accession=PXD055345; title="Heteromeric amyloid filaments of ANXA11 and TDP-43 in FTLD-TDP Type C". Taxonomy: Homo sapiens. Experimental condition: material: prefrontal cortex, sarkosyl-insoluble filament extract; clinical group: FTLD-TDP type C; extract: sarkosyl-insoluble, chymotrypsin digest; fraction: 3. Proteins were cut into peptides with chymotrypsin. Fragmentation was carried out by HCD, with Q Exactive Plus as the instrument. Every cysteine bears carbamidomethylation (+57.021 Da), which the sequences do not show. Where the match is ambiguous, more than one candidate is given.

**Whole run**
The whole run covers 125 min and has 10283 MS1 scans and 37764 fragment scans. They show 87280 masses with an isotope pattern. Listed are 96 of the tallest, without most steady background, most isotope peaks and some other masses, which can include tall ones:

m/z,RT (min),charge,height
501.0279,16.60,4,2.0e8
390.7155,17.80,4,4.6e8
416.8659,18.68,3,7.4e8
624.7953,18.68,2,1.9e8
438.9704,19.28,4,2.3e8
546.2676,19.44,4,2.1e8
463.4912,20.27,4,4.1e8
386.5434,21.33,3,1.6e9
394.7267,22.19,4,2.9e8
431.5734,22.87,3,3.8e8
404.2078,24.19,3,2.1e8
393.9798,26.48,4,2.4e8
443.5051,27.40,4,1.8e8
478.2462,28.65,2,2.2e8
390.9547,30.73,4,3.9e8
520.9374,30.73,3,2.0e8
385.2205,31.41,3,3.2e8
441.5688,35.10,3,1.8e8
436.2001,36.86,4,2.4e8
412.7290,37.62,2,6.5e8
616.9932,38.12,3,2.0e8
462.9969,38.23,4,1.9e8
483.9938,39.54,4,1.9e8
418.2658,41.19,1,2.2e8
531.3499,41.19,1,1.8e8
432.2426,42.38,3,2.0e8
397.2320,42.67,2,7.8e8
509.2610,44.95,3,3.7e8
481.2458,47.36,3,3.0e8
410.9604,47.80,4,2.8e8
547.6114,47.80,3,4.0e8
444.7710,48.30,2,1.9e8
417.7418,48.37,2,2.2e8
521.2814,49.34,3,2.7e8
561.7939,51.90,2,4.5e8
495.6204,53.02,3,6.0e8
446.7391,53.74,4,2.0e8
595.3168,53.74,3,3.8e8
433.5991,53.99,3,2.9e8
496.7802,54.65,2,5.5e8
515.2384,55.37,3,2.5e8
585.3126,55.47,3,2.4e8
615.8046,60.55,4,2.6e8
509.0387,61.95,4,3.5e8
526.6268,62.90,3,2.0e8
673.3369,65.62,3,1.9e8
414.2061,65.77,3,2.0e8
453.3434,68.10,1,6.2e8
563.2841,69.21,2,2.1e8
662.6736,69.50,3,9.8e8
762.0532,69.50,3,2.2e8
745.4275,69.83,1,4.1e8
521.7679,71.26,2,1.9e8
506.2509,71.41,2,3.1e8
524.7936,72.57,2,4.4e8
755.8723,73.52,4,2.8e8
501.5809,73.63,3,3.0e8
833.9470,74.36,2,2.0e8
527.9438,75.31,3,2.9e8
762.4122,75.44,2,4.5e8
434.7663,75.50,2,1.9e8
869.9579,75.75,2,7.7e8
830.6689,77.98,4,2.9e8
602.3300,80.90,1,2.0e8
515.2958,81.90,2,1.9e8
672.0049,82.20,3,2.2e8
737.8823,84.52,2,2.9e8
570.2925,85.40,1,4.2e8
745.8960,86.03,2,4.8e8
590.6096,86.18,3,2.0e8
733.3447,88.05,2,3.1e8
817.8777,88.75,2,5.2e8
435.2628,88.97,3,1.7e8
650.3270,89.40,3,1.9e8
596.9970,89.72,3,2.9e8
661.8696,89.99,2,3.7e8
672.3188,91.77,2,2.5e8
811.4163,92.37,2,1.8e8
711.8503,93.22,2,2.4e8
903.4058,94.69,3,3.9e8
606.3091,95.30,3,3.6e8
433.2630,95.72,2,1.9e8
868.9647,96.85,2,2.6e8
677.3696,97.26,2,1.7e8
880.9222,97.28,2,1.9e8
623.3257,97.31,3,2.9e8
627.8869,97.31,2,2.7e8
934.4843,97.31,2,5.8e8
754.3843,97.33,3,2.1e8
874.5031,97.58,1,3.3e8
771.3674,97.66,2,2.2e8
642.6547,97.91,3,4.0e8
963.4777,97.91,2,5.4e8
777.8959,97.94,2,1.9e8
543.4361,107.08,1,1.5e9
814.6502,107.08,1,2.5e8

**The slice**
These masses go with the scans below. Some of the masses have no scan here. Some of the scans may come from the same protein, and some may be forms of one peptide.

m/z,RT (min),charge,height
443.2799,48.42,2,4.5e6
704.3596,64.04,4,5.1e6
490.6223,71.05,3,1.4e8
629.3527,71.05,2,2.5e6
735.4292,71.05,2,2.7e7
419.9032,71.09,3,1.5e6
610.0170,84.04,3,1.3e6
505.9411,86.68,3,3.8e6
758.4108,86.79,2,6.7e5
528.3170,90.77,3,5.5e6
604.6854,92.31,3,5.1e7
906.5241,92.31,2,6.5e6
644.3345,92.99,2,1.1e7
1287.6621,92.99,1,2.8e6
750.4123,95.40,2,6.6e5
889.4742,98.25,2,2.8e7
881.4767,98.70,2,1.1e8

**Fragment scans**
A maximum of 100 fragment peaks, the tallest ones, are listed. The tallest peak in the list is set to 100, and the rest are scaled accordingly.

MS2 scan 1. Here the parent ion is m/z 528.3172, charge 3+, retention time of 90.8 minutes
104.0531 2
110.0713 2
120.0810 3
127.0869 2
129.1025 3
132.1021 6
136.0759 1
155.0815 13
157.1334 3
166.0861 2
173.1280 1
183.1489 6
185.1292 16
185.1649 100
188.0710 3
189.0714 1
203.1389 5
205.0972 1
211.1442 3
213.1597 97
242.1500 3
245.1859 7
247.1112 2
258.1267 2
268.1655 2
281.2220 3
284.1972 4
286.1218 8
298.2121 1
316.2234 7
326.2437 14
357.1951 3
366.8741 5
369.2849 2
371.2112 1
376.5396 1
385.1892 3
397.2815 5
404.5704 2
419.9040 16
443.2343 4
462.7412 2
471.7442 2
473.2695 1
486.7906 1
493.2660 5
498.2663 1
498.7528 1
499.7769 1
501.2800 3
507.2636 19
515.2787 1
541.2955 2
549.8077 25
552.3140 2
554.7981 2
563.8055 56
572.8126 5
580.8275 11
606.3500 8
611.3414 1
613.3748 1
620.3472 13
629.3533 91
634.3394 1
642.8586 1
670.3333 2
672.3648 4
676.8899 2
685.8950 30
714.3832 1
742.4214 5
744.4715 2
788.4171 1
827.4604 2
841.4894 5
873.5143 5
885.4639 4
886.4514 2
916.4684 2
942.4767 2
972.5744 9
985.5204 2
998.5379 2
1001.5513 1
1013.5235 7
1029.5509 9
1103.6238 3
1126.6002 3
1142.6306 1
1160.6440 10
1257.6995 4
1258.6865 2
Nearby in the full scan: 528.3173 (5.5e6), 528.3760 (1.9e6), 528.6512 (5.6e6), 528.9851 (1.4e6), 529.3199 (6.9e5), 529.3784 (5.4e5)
Proposed sequence: LVLPGMVERSKGAIL, 99%
Fragment matches: 185.1649 a2+ | 213.1597 b2+ | 629.3533 y12++ | 685.8950 y13++ | 419.9040 y12+++ | 185.1292 internal AI | 326.2437 b3+ | 155.0815 internal PG | 620.3472 y12-H2O++ | 580.8275 y11++ | 1160.6440 y11+ | 972.5744 y9+ | 286.1218 internal PGM | 245.1859 y2+ | 316.2234 y3+ | 183.1489 internal LP-CO | 132.1021 y1+ | 873.5143 y8+ | 1257.6995 y12+ | 157.1334 internal AI-CO | 211.1442 internal LP | 242.1500 internal GAI | 501.2800 internal ERSK | 385.1892 internal PGMV | 1103.6238 y10+ | 744.4715 y7+ | 268.1655 internal LPG | 127.0869 internal PG-CO | 676.8899 y13-H2O++ | 552.3140 y10++ | 104.0531 immonium M | 670.3333 internal PGMVER | 298.2121 y3-H2O+ | 486.7906 y9++ | 1142.6306 y11-H2O+

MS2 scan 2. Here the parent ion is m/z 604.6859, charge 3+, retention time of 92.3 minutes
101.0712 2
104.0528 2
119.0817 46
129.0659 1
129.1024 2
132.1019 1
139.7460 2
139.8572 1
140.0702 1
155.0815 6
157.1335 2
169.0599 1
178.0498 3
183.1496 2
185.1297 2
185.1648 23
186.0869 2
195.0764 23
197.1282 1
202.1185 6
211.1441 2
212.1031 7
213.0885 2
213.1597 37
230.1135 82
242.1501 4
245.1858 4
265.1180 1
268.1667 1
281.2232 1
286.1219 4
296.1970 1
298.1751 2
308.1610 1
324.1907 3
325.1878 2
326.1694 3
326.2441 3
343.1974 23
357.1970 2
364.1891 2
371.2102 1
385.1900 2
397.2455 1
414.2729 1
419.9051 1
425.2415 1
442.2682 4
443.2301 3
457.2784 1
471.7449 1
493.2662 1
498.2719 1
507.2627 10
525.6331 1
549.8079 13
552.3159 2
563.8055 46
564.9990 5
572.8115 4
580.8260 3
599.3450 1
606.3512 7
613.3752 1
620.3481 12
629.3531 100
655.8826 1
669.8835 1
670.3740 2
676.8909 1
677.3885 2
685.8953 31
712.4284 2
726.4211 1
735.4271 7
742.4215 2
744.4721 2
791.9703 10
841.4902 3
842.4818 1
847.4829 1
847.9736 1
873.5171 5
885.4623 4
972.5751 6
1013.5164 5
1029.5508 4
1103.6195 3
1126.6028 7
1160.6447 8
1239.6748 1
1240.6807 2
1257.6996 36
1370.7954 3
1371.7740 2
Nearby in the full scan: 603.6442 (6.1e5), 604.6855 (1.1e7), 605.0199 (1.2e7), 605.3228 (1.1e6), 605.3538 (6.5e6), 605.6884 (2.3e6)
Compared with scan 1, this peptide measures about 229.11 Da heavier. Shared peaks include scan 1's y9+, y10+, y10++, y11+, y11++, y12+, y12++ and y13++. Shifted by that mass: that scan's b2+ to 442.2682 (b4+ here).
Proposed sequence: TQLVLPGMVERSKGAIL, 99%
Fragment matches: 629.3531 y12++ | 230.1135 b2+ | 213.1597 internal LV | 1257.6996 y12+ | 685.8953 y13++ | 185.1648 internal LV-CO | 343.1974 b3+ | 620.3481 y12-H2O++ | 791.9703 y15++ | 1160.6447 y11+ | 212.1031 b2-H2O+ | 735.4271 y14++ | 972.5751 y9+ | 155.0815 internal PG | 202.1185 a2+ | 873.5171 y8+ | 286.1219 internal PGM | 245.1858 y2+ | 442.2682 b4+ | 242.1501 internal QL | 326.1694 b3-NH3+ | 580.8260 y11++ | 326.2441 internal LVL | 1103.6195 y10+ | 325.1878 b3-H2O+ | 157.1335 internal AI-CO | 744.4721 y7+ | 101.0712 immonium Q | 183.1496 internal LP-CO | 213.0885 b2-NH3+ | 385.1900 internal PGMV | 211.1441 internal LP | 185.1297 internal AI | 1240.6807 y12-NH3+ | 104.0528 immonium M | 677.3885 y13-H2O++ 13C | 552.3159 y10++ | 132.1019 y1+ | 847.4829 y16-NH3++ | 425.2415 b4-NH3+ | 414.2729 a4+ | 676.8909 y13-H2O++ | 726.4211 y14-H2O++ | 268.1667 internal LPG | 129.0659 internal GA

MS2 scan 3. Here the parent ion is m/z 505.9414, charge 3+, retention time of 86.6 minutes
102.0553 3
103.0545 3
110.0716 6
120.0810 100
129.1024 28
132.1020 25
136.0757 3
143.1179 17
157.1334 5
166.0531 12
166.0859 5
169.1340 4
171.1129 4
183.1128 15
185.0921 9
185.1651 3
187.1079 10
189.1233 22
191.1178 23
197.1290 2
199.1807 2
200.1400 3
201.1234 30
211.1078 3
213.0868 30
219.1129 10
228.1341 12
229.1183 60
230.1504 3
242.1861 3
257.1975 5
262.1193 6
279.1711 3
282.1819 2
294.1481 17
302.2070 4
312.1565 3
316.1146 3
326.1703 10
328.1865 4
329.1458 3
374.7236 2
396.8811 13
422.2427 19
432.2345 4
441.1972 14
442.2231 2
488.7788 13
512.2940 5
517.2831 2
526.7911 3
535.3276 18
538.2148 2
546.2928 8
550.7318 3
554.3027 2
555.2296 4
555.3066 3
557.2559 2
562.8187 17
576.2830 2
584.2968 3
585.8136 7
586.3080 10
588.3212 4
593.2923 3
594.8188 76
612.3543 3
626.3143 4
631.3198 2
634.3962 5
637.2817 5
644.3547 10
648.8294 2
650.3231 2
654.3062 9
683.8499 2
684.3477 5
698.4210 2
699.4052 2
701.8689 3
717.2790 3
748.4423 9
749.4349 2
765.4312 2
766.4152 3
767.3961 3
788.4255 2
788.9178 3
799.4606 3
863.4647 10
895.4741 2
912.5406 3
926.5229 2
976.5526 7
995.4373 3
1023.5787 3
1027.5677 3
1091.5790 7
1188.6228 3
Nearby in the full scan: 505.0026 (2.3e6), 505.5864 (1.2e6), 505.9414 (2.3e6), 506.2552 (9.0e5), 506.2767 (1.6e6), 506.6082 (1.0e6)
Proposed sequence: LDVPDLDNVIKKM[+15.9949], 99%
Fragment matches: 594.8188 y10++ | 229.1183 b2+ | 201.1234 a2+ | 422.2427 y3+ | 535.3276 y4+ | 562.8187 y10-CH4SO++ | 294.1481 y2+ | 441.1972 internal PDLD | 396.8811 y10+++ | 488.7788 y8++ | 166.0531 y1+ | 863.4647 y7+ | 326.1703 internal PDL | 644.3547 y11++ | 586.3080 y10-NH3++ | 654.3062 internal PDLDNV | 748.4423 y6+ | 546.2928 y9++ | 585.8136 y10-H2O++ | 976.5526 y8+ | 1091.5790 y9+ | 634.3962 y5+ | 328.1865 b3+ | 432.2345 y7++ | 230.1504 y2-CH4SO+ | 701.8689 y12++ | 329.1458 internal DNV | 102.0553 y1-CH4SO+ | 1188.6228 y10+ | 612.3543 y11-CH4SO++ | 211.1078 b2-H2O+ | 312.1565 internal DVP | 374.7236 y6++

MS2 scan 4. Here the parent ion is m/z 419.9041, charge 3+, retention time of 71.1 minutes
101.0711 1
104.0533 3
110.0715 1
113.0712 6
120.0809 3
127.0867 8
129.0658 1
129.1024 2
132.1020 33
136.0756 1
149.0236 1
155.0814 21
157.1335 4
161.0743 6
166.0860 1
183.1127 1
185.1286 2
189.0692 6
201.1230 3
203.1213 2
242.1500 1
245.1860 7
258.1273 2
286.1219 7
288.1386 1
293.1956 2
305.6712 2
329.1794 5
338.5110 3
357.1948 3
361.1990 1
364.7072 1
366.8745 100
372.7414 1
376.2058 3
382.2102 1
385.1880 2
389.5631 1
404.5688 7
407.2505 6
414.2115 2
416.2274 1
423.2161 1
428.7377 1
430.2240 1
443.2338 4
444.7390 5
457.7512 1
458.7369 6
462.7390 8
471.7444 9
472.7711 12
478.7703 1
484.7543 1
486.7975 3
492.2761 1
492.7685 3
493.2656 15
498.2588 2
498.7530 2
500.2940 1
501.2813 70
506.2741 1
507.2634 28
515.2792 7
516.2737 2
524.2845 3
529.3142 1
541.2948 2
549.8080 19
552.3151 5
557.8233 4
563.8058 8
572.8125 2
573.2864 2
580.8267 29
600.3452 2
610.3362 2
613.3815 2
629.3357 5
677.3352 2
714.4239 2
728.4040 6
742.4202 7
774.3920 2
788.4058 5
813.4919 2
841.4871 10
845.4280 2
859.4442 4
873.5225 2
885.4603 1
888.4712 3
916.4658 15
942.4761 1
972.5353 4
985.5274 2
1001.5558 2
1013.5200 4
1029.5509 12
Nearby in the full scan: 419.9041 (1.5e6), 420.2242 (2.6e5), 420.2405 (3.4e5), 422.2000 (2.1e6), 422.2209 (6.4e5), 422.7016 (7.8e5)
Against scan 1, this peptide measures about 325.24 Da lighter. Shared peaks include that scan's y1+, y2+, y8+, y9++, y10++ and y11++.
Proposed sequence: PGMVERSKGAIL, 99%
Fragment matches: 501.2813 internal ERSK | 132.1020 y1+ | 580.8267 y11++ | 507.2634 b10++ | 155.0814 b2+ | 471.7444 b9++ | 127.0867 a2+ | 462.7390 b9-H2O++ | 563.8058 b11++ | 245.1860 y2+ | 286.1219 b3+ | 552.3151 y10++ | 1013.5200 b10+ | 443.2338 b8++ | 357.1948 a4+ | 104.0533 immonium M | 486.7975 y9++ | 498.2588 b10-H2O++ | 498.7530 b10-NH3++ | 985.5274 a10+ | 385.1880 b4+ | 873.5225 y8+ | 258.1273 a3+ | 242.1500 internal GAI | 885.4603 b8+ | 288.1386 internal GMV | 942.4761 b9+ | 372.7414 y7++

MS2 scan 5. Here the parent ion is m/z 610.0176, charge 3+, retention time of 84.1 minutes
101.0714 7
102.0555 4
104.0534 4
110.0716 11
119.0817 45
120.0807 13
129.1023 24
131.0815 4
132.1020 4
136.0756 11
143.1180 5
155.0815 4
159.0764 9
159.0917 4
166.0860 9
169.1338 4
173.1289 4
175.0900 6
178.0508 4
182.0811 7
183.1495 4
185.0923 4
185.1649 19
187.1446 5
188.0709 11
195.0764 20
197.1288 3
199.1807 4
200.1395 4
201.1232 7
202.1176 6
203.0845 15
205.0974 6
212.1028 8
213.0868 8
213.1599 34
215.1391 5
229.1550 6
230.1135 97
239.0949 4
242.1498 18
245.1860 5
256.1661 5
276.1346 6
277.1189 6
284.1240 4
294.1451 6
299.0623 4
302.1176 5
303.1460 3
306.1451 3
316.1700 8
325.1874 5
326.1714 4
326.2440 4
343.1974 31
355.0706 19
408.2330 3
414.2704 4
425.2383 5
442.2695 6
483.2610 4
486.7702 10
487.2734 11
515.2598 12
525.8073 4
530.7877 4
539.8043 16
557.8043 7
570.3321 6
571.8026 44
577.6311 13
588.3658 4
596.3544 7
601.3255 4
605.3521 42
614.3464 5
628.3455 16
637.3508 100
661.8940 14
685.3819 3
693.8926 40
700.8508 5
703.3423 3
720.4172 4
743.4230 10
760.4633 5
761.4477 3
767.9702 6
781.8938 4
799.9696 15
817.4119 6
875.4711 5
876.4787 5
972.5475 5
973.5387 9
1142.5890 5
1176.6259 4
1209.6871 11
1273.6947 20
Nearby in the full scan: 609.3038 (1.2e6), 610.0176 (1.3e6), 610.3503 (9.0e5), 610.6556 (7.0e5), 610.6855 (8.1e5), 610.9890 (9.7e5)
Compared with scan 2, the neutral mass is about 16.00 Da heavier. Shared peaks include that scan's b2+, b3+, b4+, y1+ and y2+. Shifted by that mass, divided by the ion's charge: scan 2's y12+ to 1273.6947, y12++ to 637.3508, y13++ to 693.8926, y14++ to 743.4230, y15++ to 799.9696.
Proposed sequence: TQLVLPGM[+15.9949]VERSKGAIL, 98%
Fragment matches: 637.3508 y12++ | 230.1135 b2+ | 605.3521 y12-CH4SO++ | 693.8926 y13++ | 343.1974 b3+ | 1273.6947 y12+ | 242.1498 internal GAI | 628.3455 y12-H2O++ | 799.9696 y15++ | 661.8940 y13-CH4SO++ | 1209.6871 y12-CH4SO+ | 743.4230 y14++ | 213.0868 b2-NH3+ | 212.1028 b2-H2O+ | 101.0714 immonium Q | 767.9702 y15-CH4SO++ | 442.2695 b4+ | 202.1176 a2+ | 325.1874 b3-H2O+ | 425.2383 b4-NH3+ | 302.1176 internal PGM[+15.9949] | 245.1860 y2+ | 414.2704 a4+ | 102.0555 immonium E | 104.0534 immonium M | 588.3658 y6+ | 132.1020 y1+ | 326.2440 internal LVL | 326.1714 b3-NH3+ | 685.3819 y13-NH3++

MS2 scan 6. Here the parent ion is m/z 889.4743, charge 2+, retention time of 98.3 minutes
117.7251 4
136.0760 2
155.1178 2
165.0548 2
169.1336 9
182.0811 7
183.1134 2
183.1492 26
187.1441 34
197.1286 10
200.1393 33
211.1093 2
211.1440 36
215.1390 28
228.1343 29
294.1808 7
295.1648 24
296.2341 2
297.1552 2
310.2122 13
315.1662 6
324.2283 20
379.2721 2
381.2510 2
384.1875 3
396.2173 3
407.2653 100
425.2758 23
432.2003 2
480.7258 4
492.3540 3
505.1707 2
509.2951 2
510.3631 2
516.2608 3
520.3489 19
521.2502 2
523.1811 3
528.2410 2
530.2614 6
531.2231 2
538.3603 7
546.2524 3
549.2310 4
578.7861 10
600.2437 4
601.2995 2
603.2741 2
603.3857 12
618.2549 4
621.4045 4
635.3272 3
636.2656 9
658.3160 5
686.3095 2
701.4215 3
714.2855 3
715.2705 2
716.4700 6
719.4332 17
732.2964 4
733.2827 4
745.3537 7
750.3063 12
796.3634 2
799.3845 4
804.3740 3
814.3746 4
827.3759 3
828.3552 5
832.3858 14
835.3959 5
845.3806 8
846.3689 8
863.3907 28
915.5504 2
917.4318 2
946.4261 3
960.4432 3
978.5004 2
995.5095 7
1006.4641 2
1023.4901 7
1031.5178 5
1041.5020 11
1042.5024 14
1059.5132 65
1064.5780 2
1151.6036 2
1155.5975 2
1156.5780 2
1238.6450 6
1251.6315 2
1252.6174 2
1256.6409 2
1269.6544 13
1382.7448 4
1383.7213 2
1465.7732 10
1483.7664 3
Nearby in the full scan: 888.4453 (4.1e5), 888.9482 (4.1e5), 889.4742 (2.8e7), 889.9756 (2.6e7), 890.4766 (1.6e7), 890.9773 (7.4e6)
Proposed sequence: NISSGSGM[+15.9949]LPVPLLTIY, 99%
Fragment matches: 407.2653 internal LPVP | 1059.5132 b11+ | 200.1393 a2+ | 228.1343 b2+ | 863.3907 b9+ | 295.1648 y2+ | 425.2758 internal PLLT | 324.2283 internal PLL | 520.3489 internal PVPLL | 719.4332 y6+ | 1042.5024 b11-H2O+ 13C | 1269.6544 b13+ | 310.2122 internal LPV | 750.3063 b8+ | 1041.5020 b11-H2O+ | 1465.7732 b15-H2O+ | 846.3689 b9-NH3+ | 845.3806 b9-H2O+ | 538.3603 internal PLLTI | 182.0811 y1+ | 995.5095 b11-CH4SO+ | 294.1808 internal PVP | 315.1662 b3+ | 1031.5178 a11+ | 835.3959 a9+ | 732.2964 b8-H2O+ | 1382.7448 b14+ | 733.2827 b8-NH3+ | 960.4432 b10+ | 701.4215 y6-H2O+ | 546.2524 b6+ | 396.2173 y3+ | 384.1875 b4-H2O+ | 1483.7664 b15+ | 297.1552 b3-H2O+ | 1156.5780 b12+ | 509.2951 y4+ | 603.2741 b7+ | 211.1093 b2-NH3+ | 528.2410 b6-H2O+ | 1252.6174 b13-NH3+ | 1251.6315 b13-H2O+ | 136.0760 immonium Y | 915.5504 y8+ | 686.3095 b8-CH4SO+

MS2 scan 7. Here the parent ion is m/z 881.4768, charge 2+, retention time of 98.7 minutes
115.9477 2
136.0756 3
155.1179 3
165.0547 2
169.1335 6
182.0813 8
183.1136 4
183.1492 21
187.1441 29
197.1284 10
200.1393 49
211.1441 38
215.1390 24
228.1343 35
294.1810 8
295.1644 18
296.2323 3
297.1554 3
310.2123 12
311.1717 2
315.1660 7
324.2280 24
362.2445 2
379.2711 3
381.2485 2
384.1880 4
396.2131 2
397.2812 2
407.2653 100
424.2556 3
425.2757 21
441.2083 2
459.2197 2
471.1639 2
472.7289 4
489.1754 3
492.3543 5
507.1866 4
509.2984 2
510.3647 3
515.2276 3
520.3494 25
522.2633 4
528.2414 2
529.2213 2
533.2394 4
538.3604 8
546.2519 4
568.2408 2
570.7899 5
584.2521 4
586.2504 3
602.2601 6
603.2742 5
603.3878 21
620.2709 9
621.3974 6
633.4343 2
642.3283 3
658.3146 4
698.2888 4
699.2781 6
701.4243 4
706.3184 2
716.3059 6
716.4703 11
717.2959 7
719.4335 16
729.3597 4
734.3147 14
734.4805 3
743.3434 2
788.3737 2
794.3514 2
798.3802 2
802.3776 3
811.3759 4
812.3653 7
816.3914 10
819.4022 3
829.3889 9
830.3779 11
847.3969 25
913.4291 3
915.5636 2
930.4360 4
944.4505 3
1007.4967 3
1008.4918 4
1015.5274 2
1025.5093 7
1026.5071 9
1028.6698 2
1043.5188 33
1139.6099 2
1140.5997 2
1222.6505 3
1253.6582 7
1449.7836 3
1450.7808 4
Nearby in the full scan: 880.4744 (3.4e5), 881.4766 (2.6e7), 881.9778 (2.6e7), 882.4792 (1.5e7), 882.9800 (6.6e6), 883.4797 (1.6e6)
Against scan 6, this peptide measures about 15.99 Da lighter. Shared peaks include that scan's b6+, b7+, y1+, y2+, y3+, y4+, y6+ and y8+. Moved by the same mass: that scan's b8+ to 734.3147, b9+ to 847.3969, b10+ to 944.4505, b11+ to 1043.5188, b13+ to 1253.6582.
Proposed sequence: NISSGSGMLPVPLLTIY, 99%
Fragment matches: 407.2653 internal LPVP | 200.1393 a2+ | 228.1343 b2+ | 1043.5188 b11+ | 847.3969 b9+ | 520.3494 internal PVPLL | 324.2280 internal PLL | 425.2757 internal PLLT | 295.1644 y2+ | 719.4335 y6+ | 734.3147 b8+ | 310.2123 internal LPV | 830.3779 b9-NH3+ | 829.3889 b9-H2O+ | 538.3604 internal PLLTI | 182.0813 y1+ | 294.1810 internal PVP | 315.1660 b3+ | 1253.6582 b13+ | 1025.5093 b11-H2O+ | 621.3974 internal PVPLLT | 716.3059 b8-H2O+ | 603.2742 b7+ | 546.2519 b6+ | 701.4243 y6-H2O+ | 384.1880 b4-H2O+ | 1450.7808 b15-H2O+ 13C | 297.1554 b3-H2O+ | 1449.7836 b15-H2O+ | 944.4505 b10+ | 819.4022 a9+ | 586.2504 b7-NH3+ | 136.0756 immonium Y | 441.2083 b5-H2O+ | 915.5636 y8+ | 1015.5274 a11+ | 706.3184 a8+ | 396.2131 y3+ | 509.2984 y4+ | 529.2213 b6-NH3+ | 459.2197 b5+ | 528.2414 b6-H2O+

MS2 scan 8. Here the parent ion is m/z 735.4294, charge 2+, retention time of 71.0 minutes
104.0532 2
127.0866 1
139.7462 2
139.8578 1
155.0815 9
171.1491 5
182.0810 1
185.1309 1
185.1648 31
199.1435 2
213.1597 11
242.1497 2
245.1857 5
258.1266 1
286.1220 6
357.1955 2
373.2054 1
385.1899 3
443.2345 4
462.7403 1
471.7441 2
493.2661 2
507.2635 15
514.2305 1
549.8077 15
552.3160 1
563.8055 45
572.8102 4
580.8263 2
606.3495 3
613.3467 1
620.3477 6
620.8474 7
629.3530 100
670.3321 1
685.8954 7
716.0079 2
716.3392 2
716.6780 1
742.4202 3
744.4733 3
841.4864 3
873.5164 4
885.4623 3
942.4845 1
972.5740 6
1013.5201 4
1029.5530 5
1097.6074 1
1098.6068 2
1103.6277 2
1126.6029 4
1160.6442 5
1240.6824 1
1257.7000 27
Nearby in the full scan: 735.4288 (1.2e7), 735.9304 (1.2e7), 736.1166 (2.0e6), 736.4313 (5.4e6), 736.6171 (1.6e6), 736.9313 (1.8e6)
Against scan 1, this peptide measures about 113.09 Da lighter. Recurring here: scan 1's y8+, y10+, y10++, y11+, y11++, y12+, y12++ and y13++. Moved by the same mass: scan 1's b3+ to 213.1597 (b2+ here).
Proposed sequence: VLPGMVERSKGAIL, 99%
Fragment matches: 629.3530 y12++ | 185.1648 a2+ | 1257.7000 y12+ | 213.1597 b2+ | 155.0815 internal PG | 685.8954 y13++ | 620.8474 y12-H2O++ 13C | 620.3477 y12-H2O++ | 286.1220 internal PGM | 1160.6442 y11+ | 245.1857 y2+ | 873.5164 y8+ | 744.4733 y7+ | 385.1899 internal PGMV | 580.8263 y11++ | 242.1497 internal GAI | 1103.6277 y10+ | 104.0532 immonium M | 670.3321 internal PGMVER | 1097.6074 b10+ | 552.3160 y10++ | 127.0866 internal PG-CO | 1240.6824 y12-NH3+ | 514.2305 internal PGMVE

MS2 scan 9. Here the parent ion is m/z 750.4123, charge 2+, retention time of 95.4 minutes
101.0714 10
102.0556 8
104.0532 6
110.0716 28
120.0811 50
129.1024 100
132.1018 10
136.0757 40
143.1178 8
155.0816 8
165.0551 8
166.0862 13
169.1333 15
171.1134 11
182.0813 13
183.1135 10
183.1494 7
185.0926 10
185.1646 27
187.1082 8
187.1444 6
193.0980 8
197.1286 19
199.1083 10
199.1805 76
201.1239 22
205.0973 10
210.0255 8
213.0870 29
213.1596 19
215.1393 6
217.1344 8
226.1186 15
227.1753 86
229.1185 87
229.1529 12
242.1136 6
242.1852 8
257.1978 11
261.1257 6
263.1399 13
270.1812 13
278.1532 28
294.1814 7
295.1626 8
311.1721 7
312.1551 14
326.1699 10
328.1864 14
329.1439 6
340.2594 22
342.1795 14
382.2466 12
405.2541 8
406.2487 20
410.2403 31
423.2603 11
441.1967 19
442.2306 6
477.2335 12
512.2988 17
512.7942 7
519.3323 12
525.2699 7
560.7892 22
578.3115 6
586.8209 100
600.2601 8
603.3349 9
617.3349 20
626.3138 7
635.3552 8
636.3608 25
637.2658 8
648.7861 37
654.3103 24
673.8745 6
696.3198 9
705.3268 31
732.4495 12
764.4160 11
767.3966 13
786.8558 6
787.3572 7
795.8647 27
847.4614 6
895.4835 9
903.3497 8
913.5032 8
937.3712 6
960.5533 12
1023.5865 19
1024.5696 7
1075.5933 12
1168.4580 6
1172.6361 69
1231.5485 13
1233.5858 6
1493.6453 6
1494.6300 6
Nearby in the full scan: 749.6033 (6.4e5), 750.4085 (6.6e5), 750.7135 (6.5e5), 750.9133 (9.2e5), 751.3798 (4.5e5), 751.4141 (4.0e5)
Compared with scan 3, the neutral mass is about 15.99 Da lighter. Shared peaks include that scan's b2+ and b3+. Moved by the same mass: that scan's y2+ to 278.1532, y3+ to 406.2487, y4+ to 519.3323, y6+ to 732.4495, y8+ to 960.5533.
Proposed sequence: LDVPDLDNVIKKM, 99%
Fragment matches: 586.8209 y10++ | 229.1185 b2+ | 1172.6361 y10+ | 278.1532 y2+ | 636.3608 y11++ | 654.3103 internal PDLDNV | 201.1239 a2+ | 406.2487 y3+ | 441.1967 internal PDLD | 312.1551 internal DVP | 328.1864 b3+ | 960.5533 y8+ | 732.4495 y6+ | 519.3323 y4+ | 326.1699 internal PDL | 104.0532 immonium M | 578.3115 y10-NH3++ | 329.1439 internal DNV | 442.2306 internal LDNV | 261.1257 y2-NH3+

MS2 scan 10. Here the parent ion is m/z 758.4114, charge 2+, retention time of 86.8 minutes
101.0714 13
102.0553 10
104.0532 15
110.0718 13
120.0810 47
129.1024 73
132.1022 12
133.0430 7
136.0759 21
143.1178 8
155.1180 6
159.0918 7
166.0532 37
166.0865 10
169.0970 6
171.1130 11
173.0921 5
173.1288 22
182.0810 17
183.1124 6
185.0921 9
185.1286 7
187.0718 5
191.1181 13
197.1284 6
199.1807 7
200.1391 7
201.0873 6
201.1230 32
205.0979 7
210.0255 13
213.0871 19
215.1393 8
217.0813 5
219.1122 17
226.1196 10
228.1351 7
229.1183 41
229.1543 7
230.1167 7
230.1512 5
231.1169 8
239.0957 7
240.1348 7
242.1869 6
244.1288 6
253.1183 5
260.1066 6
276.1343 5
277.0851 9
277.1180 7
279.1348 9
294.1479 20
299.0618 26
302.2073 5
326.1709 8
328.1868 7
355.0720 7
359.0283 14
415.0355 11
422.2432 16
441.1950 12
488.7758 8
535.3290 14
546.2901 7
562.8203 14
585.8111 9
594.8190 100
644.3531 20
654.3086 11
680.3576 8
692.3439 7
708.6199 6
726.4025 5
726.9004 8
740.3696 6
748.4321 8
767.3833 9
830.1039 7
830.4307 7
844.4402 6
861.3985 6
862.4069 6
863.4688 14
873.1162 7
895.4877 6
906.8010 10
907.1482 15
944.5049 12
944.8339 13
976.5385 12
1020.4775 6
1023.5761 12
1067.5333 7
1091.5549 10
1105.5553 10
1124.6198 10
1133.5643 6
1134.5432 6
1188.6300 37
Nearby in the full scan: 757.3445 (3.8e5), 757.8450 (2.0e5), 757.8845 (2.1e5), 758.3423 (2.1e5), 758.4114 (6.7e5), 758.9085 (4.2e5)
Same neutral mass as scan 3, at another charge and at about the same time. Recurring here: that scan's y4+, y6+, y7+, y8++, y9++, y10+, y10++ and y11++.
Proposed sequence: LDVPDLDNVIKKM[+15.9949], 99%
Fragment matches: 594.8190 y10++ | 229.1183 b2+ | 166.0532 y1+ | 1188.6300 y10+ | 201.1230 a2+ | 294.1479 y2+ | 644.3531 y11++ | 422.2432 y3+ | 104.0532 immonium M | 535.3290 y4+ | 863.4688 y7+ | 562.8203 y10-CH4SO++ | 441.1950 internal PDLD | 654.3086 internal PDLDNV | 102.0553 y1-CH4SO+ | 585.8111 y10-H2O++ | 488.7758 y8++ | 326.1709 internal PDL | 748.4321 y6+ | 277.1180 y2-NH3+ | 546.2901 y9++ | 328.1868 b3+ | 230.1512 y2-CH4SO+

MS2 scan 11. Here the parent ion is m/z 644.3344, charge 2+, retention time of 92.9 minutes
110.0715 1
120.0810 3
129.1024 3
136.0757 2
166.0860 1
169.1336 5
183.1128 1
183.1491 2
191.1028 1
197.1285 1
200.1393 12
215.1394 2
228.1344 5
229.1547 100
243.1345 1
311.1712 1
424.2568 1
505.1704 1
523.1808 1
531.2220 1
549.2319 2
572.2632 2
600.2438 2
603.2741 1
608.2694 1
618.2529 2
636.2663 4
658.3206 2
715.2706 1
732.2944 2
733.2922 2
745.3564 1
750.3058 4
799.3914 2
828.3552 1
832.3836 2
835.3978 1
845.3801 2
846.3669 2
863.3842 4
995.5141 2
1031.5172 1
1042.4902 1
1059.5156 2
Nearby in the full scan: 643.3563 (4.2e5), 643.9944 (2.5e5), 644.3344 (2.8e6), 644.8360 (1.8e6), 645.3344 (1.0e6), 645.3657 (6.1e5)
Compared with scan 6, this peptide measures about 490.28 Da lighter. Recurring here: scan 6's b2+, b7+, b8+ and b11+. Shifted by that mass: that scan's y6+ to 229.1547 (y2+ here).
Proposed sequence: NISSGSGM[+15.9949]LPVPL, 90%
Fragment matches: 229.1547 y2+ | 200.1393 a2+ | 228.1344 b2+ | 169.1336 internal PV-CO | 750.3058 b8+ | 846.3669 b9-NH3+ | 1059.5156 b11+ | 732.2944 b8-H2O+ | 845.3801 b9-H2O+ | 995.5141 b11-CH4SO+ | 799.3914 b9-CH4SO+ | 197.1285 internal PV | 1031.5172 a11+ | 1042.4902 b11-NH3+ | 603.2741 b7+

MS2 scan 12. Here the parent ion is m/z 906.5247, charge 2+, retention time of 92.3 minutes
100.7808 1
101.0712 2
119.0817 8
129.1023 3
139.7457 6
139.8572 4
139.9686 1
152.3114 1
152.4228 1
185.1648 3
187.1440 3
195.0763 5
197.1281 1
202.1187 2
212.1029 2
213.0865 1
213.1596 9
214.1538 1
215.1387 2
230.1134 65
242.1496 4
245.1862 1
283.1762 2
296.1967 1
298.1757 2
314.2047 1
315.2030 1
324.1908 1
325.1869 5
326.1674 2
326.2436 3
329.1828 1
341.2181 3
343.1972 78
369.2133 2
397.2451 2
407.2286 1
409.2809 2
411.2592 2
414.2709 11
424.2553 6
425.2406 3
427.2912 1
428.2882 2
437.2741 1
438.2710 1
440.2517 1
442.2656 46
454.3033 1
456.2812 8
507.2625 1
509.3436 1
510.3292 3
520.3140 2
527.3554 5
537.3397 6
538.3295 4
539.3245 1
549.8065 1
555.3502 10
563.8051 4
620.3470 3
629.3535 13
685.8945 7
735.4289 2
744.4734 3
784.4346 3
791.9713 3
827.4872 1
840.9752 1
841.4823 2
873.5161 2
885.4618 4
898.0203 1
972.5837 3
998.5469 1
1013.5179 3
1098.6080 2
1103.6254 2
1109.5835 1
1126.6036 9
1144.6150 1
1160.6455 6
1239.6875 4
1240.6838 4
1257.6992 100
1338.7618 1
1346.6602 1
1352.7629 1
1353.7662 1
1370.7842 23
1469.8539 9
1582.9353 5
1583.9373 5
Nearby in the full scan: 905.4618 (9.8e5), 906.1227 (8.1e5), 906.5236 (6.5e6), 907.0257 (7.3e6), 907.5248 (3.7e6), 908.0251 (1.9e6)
The same neutral mass as scan 2, at another charge and at about the same time. The peaks in common include that scan's y9+, y10+, y11+, y12+, y12++, y13++, y14++ and y15++.
Proposed sequence: TQLVLPGMVERSKGAIL, 99%
Fragment matches: 1257.6992 y12+ | 343.1972 b3+ | 230.1134 b2+ | 442.2656 b4+ | 1370.7842 y13+ | 629.3535 y12++ | 414.2709 a4+ | 555.3502 b5+ | 213.1596 internal LV | 1469.8539 y14+ | 685.8945 y13++ | 424.2553 b4-H2O+ | 537.3397 b5-H2O+ | 1160.6455 y11+ | 1583.9373 y15+ 13C | 527.3554 a5+ | 325.1869 b3-H2O+ | 1582.9353 y15+ | 1240.6838 y12-H2O+ 13C | 1239.6875 y12-H2O+ | 242.1496 internal QL | 341.2181 internal QLV | 620.3470 y12-H2O++ | 425.2406 b4-NH3+ | 185.1648 internal LV-CO | 972.5837 y9+ | 744.4734 y7+ | 791.9713 y15++ | 784.4346 b15++ | 326.2436 internal LVL | 841.4823 b16++ 13C | 212.1029 b2-H2O+ | 873.5161 y8+ | 101.0712 immonium Q | 735.4289 y14++ | 202.1187 a2+ | 1103.6254 y10+ | 326.1674 b3-NH3+ | 315.2030 a3+ | 454.3033 internal QLVL | 1353.7662 y13-NH3+ | 214.1538 internal QL-CO | 840.9752 b16++ | 245.1862 y2+ | 213.0865 b2-NH3+ | 1352.7629 y13-H2O+

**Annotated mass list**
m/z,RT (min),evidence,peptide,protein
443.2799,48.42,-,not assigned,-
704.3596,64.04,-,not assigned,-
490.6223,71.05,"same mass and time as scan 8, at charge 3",VLPGMVERSKGAIL,HSD17B12
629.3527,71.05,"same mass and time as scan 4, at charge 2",PGMVERSKGAIL,HSD17B12
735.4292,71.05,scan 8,VLPGMVERSKGAIL,HSD17B12
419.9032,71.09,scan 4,PGMVERSKGAIL,HSD17B12
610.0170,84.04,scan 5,TQLVLPGM[+15.9949]VERSKGAIL,HSD17B12
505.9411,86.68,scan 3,LDVPDLDNVIKKM[+15.9949],HSD17B12
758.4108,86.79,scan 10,LDVPDLDNVIKKM[+15.9949],HSD17B12
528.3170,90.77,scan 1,LVLPGMVERSKGAIL,HSD17B12
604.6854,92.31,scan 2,TQLVLPGMVERSKGAIL,HSD17B12
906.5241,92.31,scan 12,TQLVLPGMVERSKGAIL,HSD17B12
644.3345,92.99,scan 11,NISSGSGM[+15.9949]LPVPL,HSD17B12
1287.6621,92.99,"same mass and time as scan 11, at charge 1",NISSGSGM[+15.9949]LPVPL,HSD17B12
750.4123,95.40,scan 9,LDVPDLDNVIKKM,HSD17B12
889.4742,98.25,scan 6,NISSGSGM[+15.9949]LPVPLLTIY,HSD17B12
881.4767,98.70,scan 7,NISSGSGMLPVPLLTIY,HSD17B12

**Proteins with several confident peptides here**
- Scans 1, 2, 3, 4, 5, 6, 7, 8, 9, 10, 11 and 12: 7 peptides of Very-long-chain 3-oxoacyl-CoA reductase (HSD17B12, Q53GQ0). These scans cover residues 145-157 and 169-202 of its 312 residues.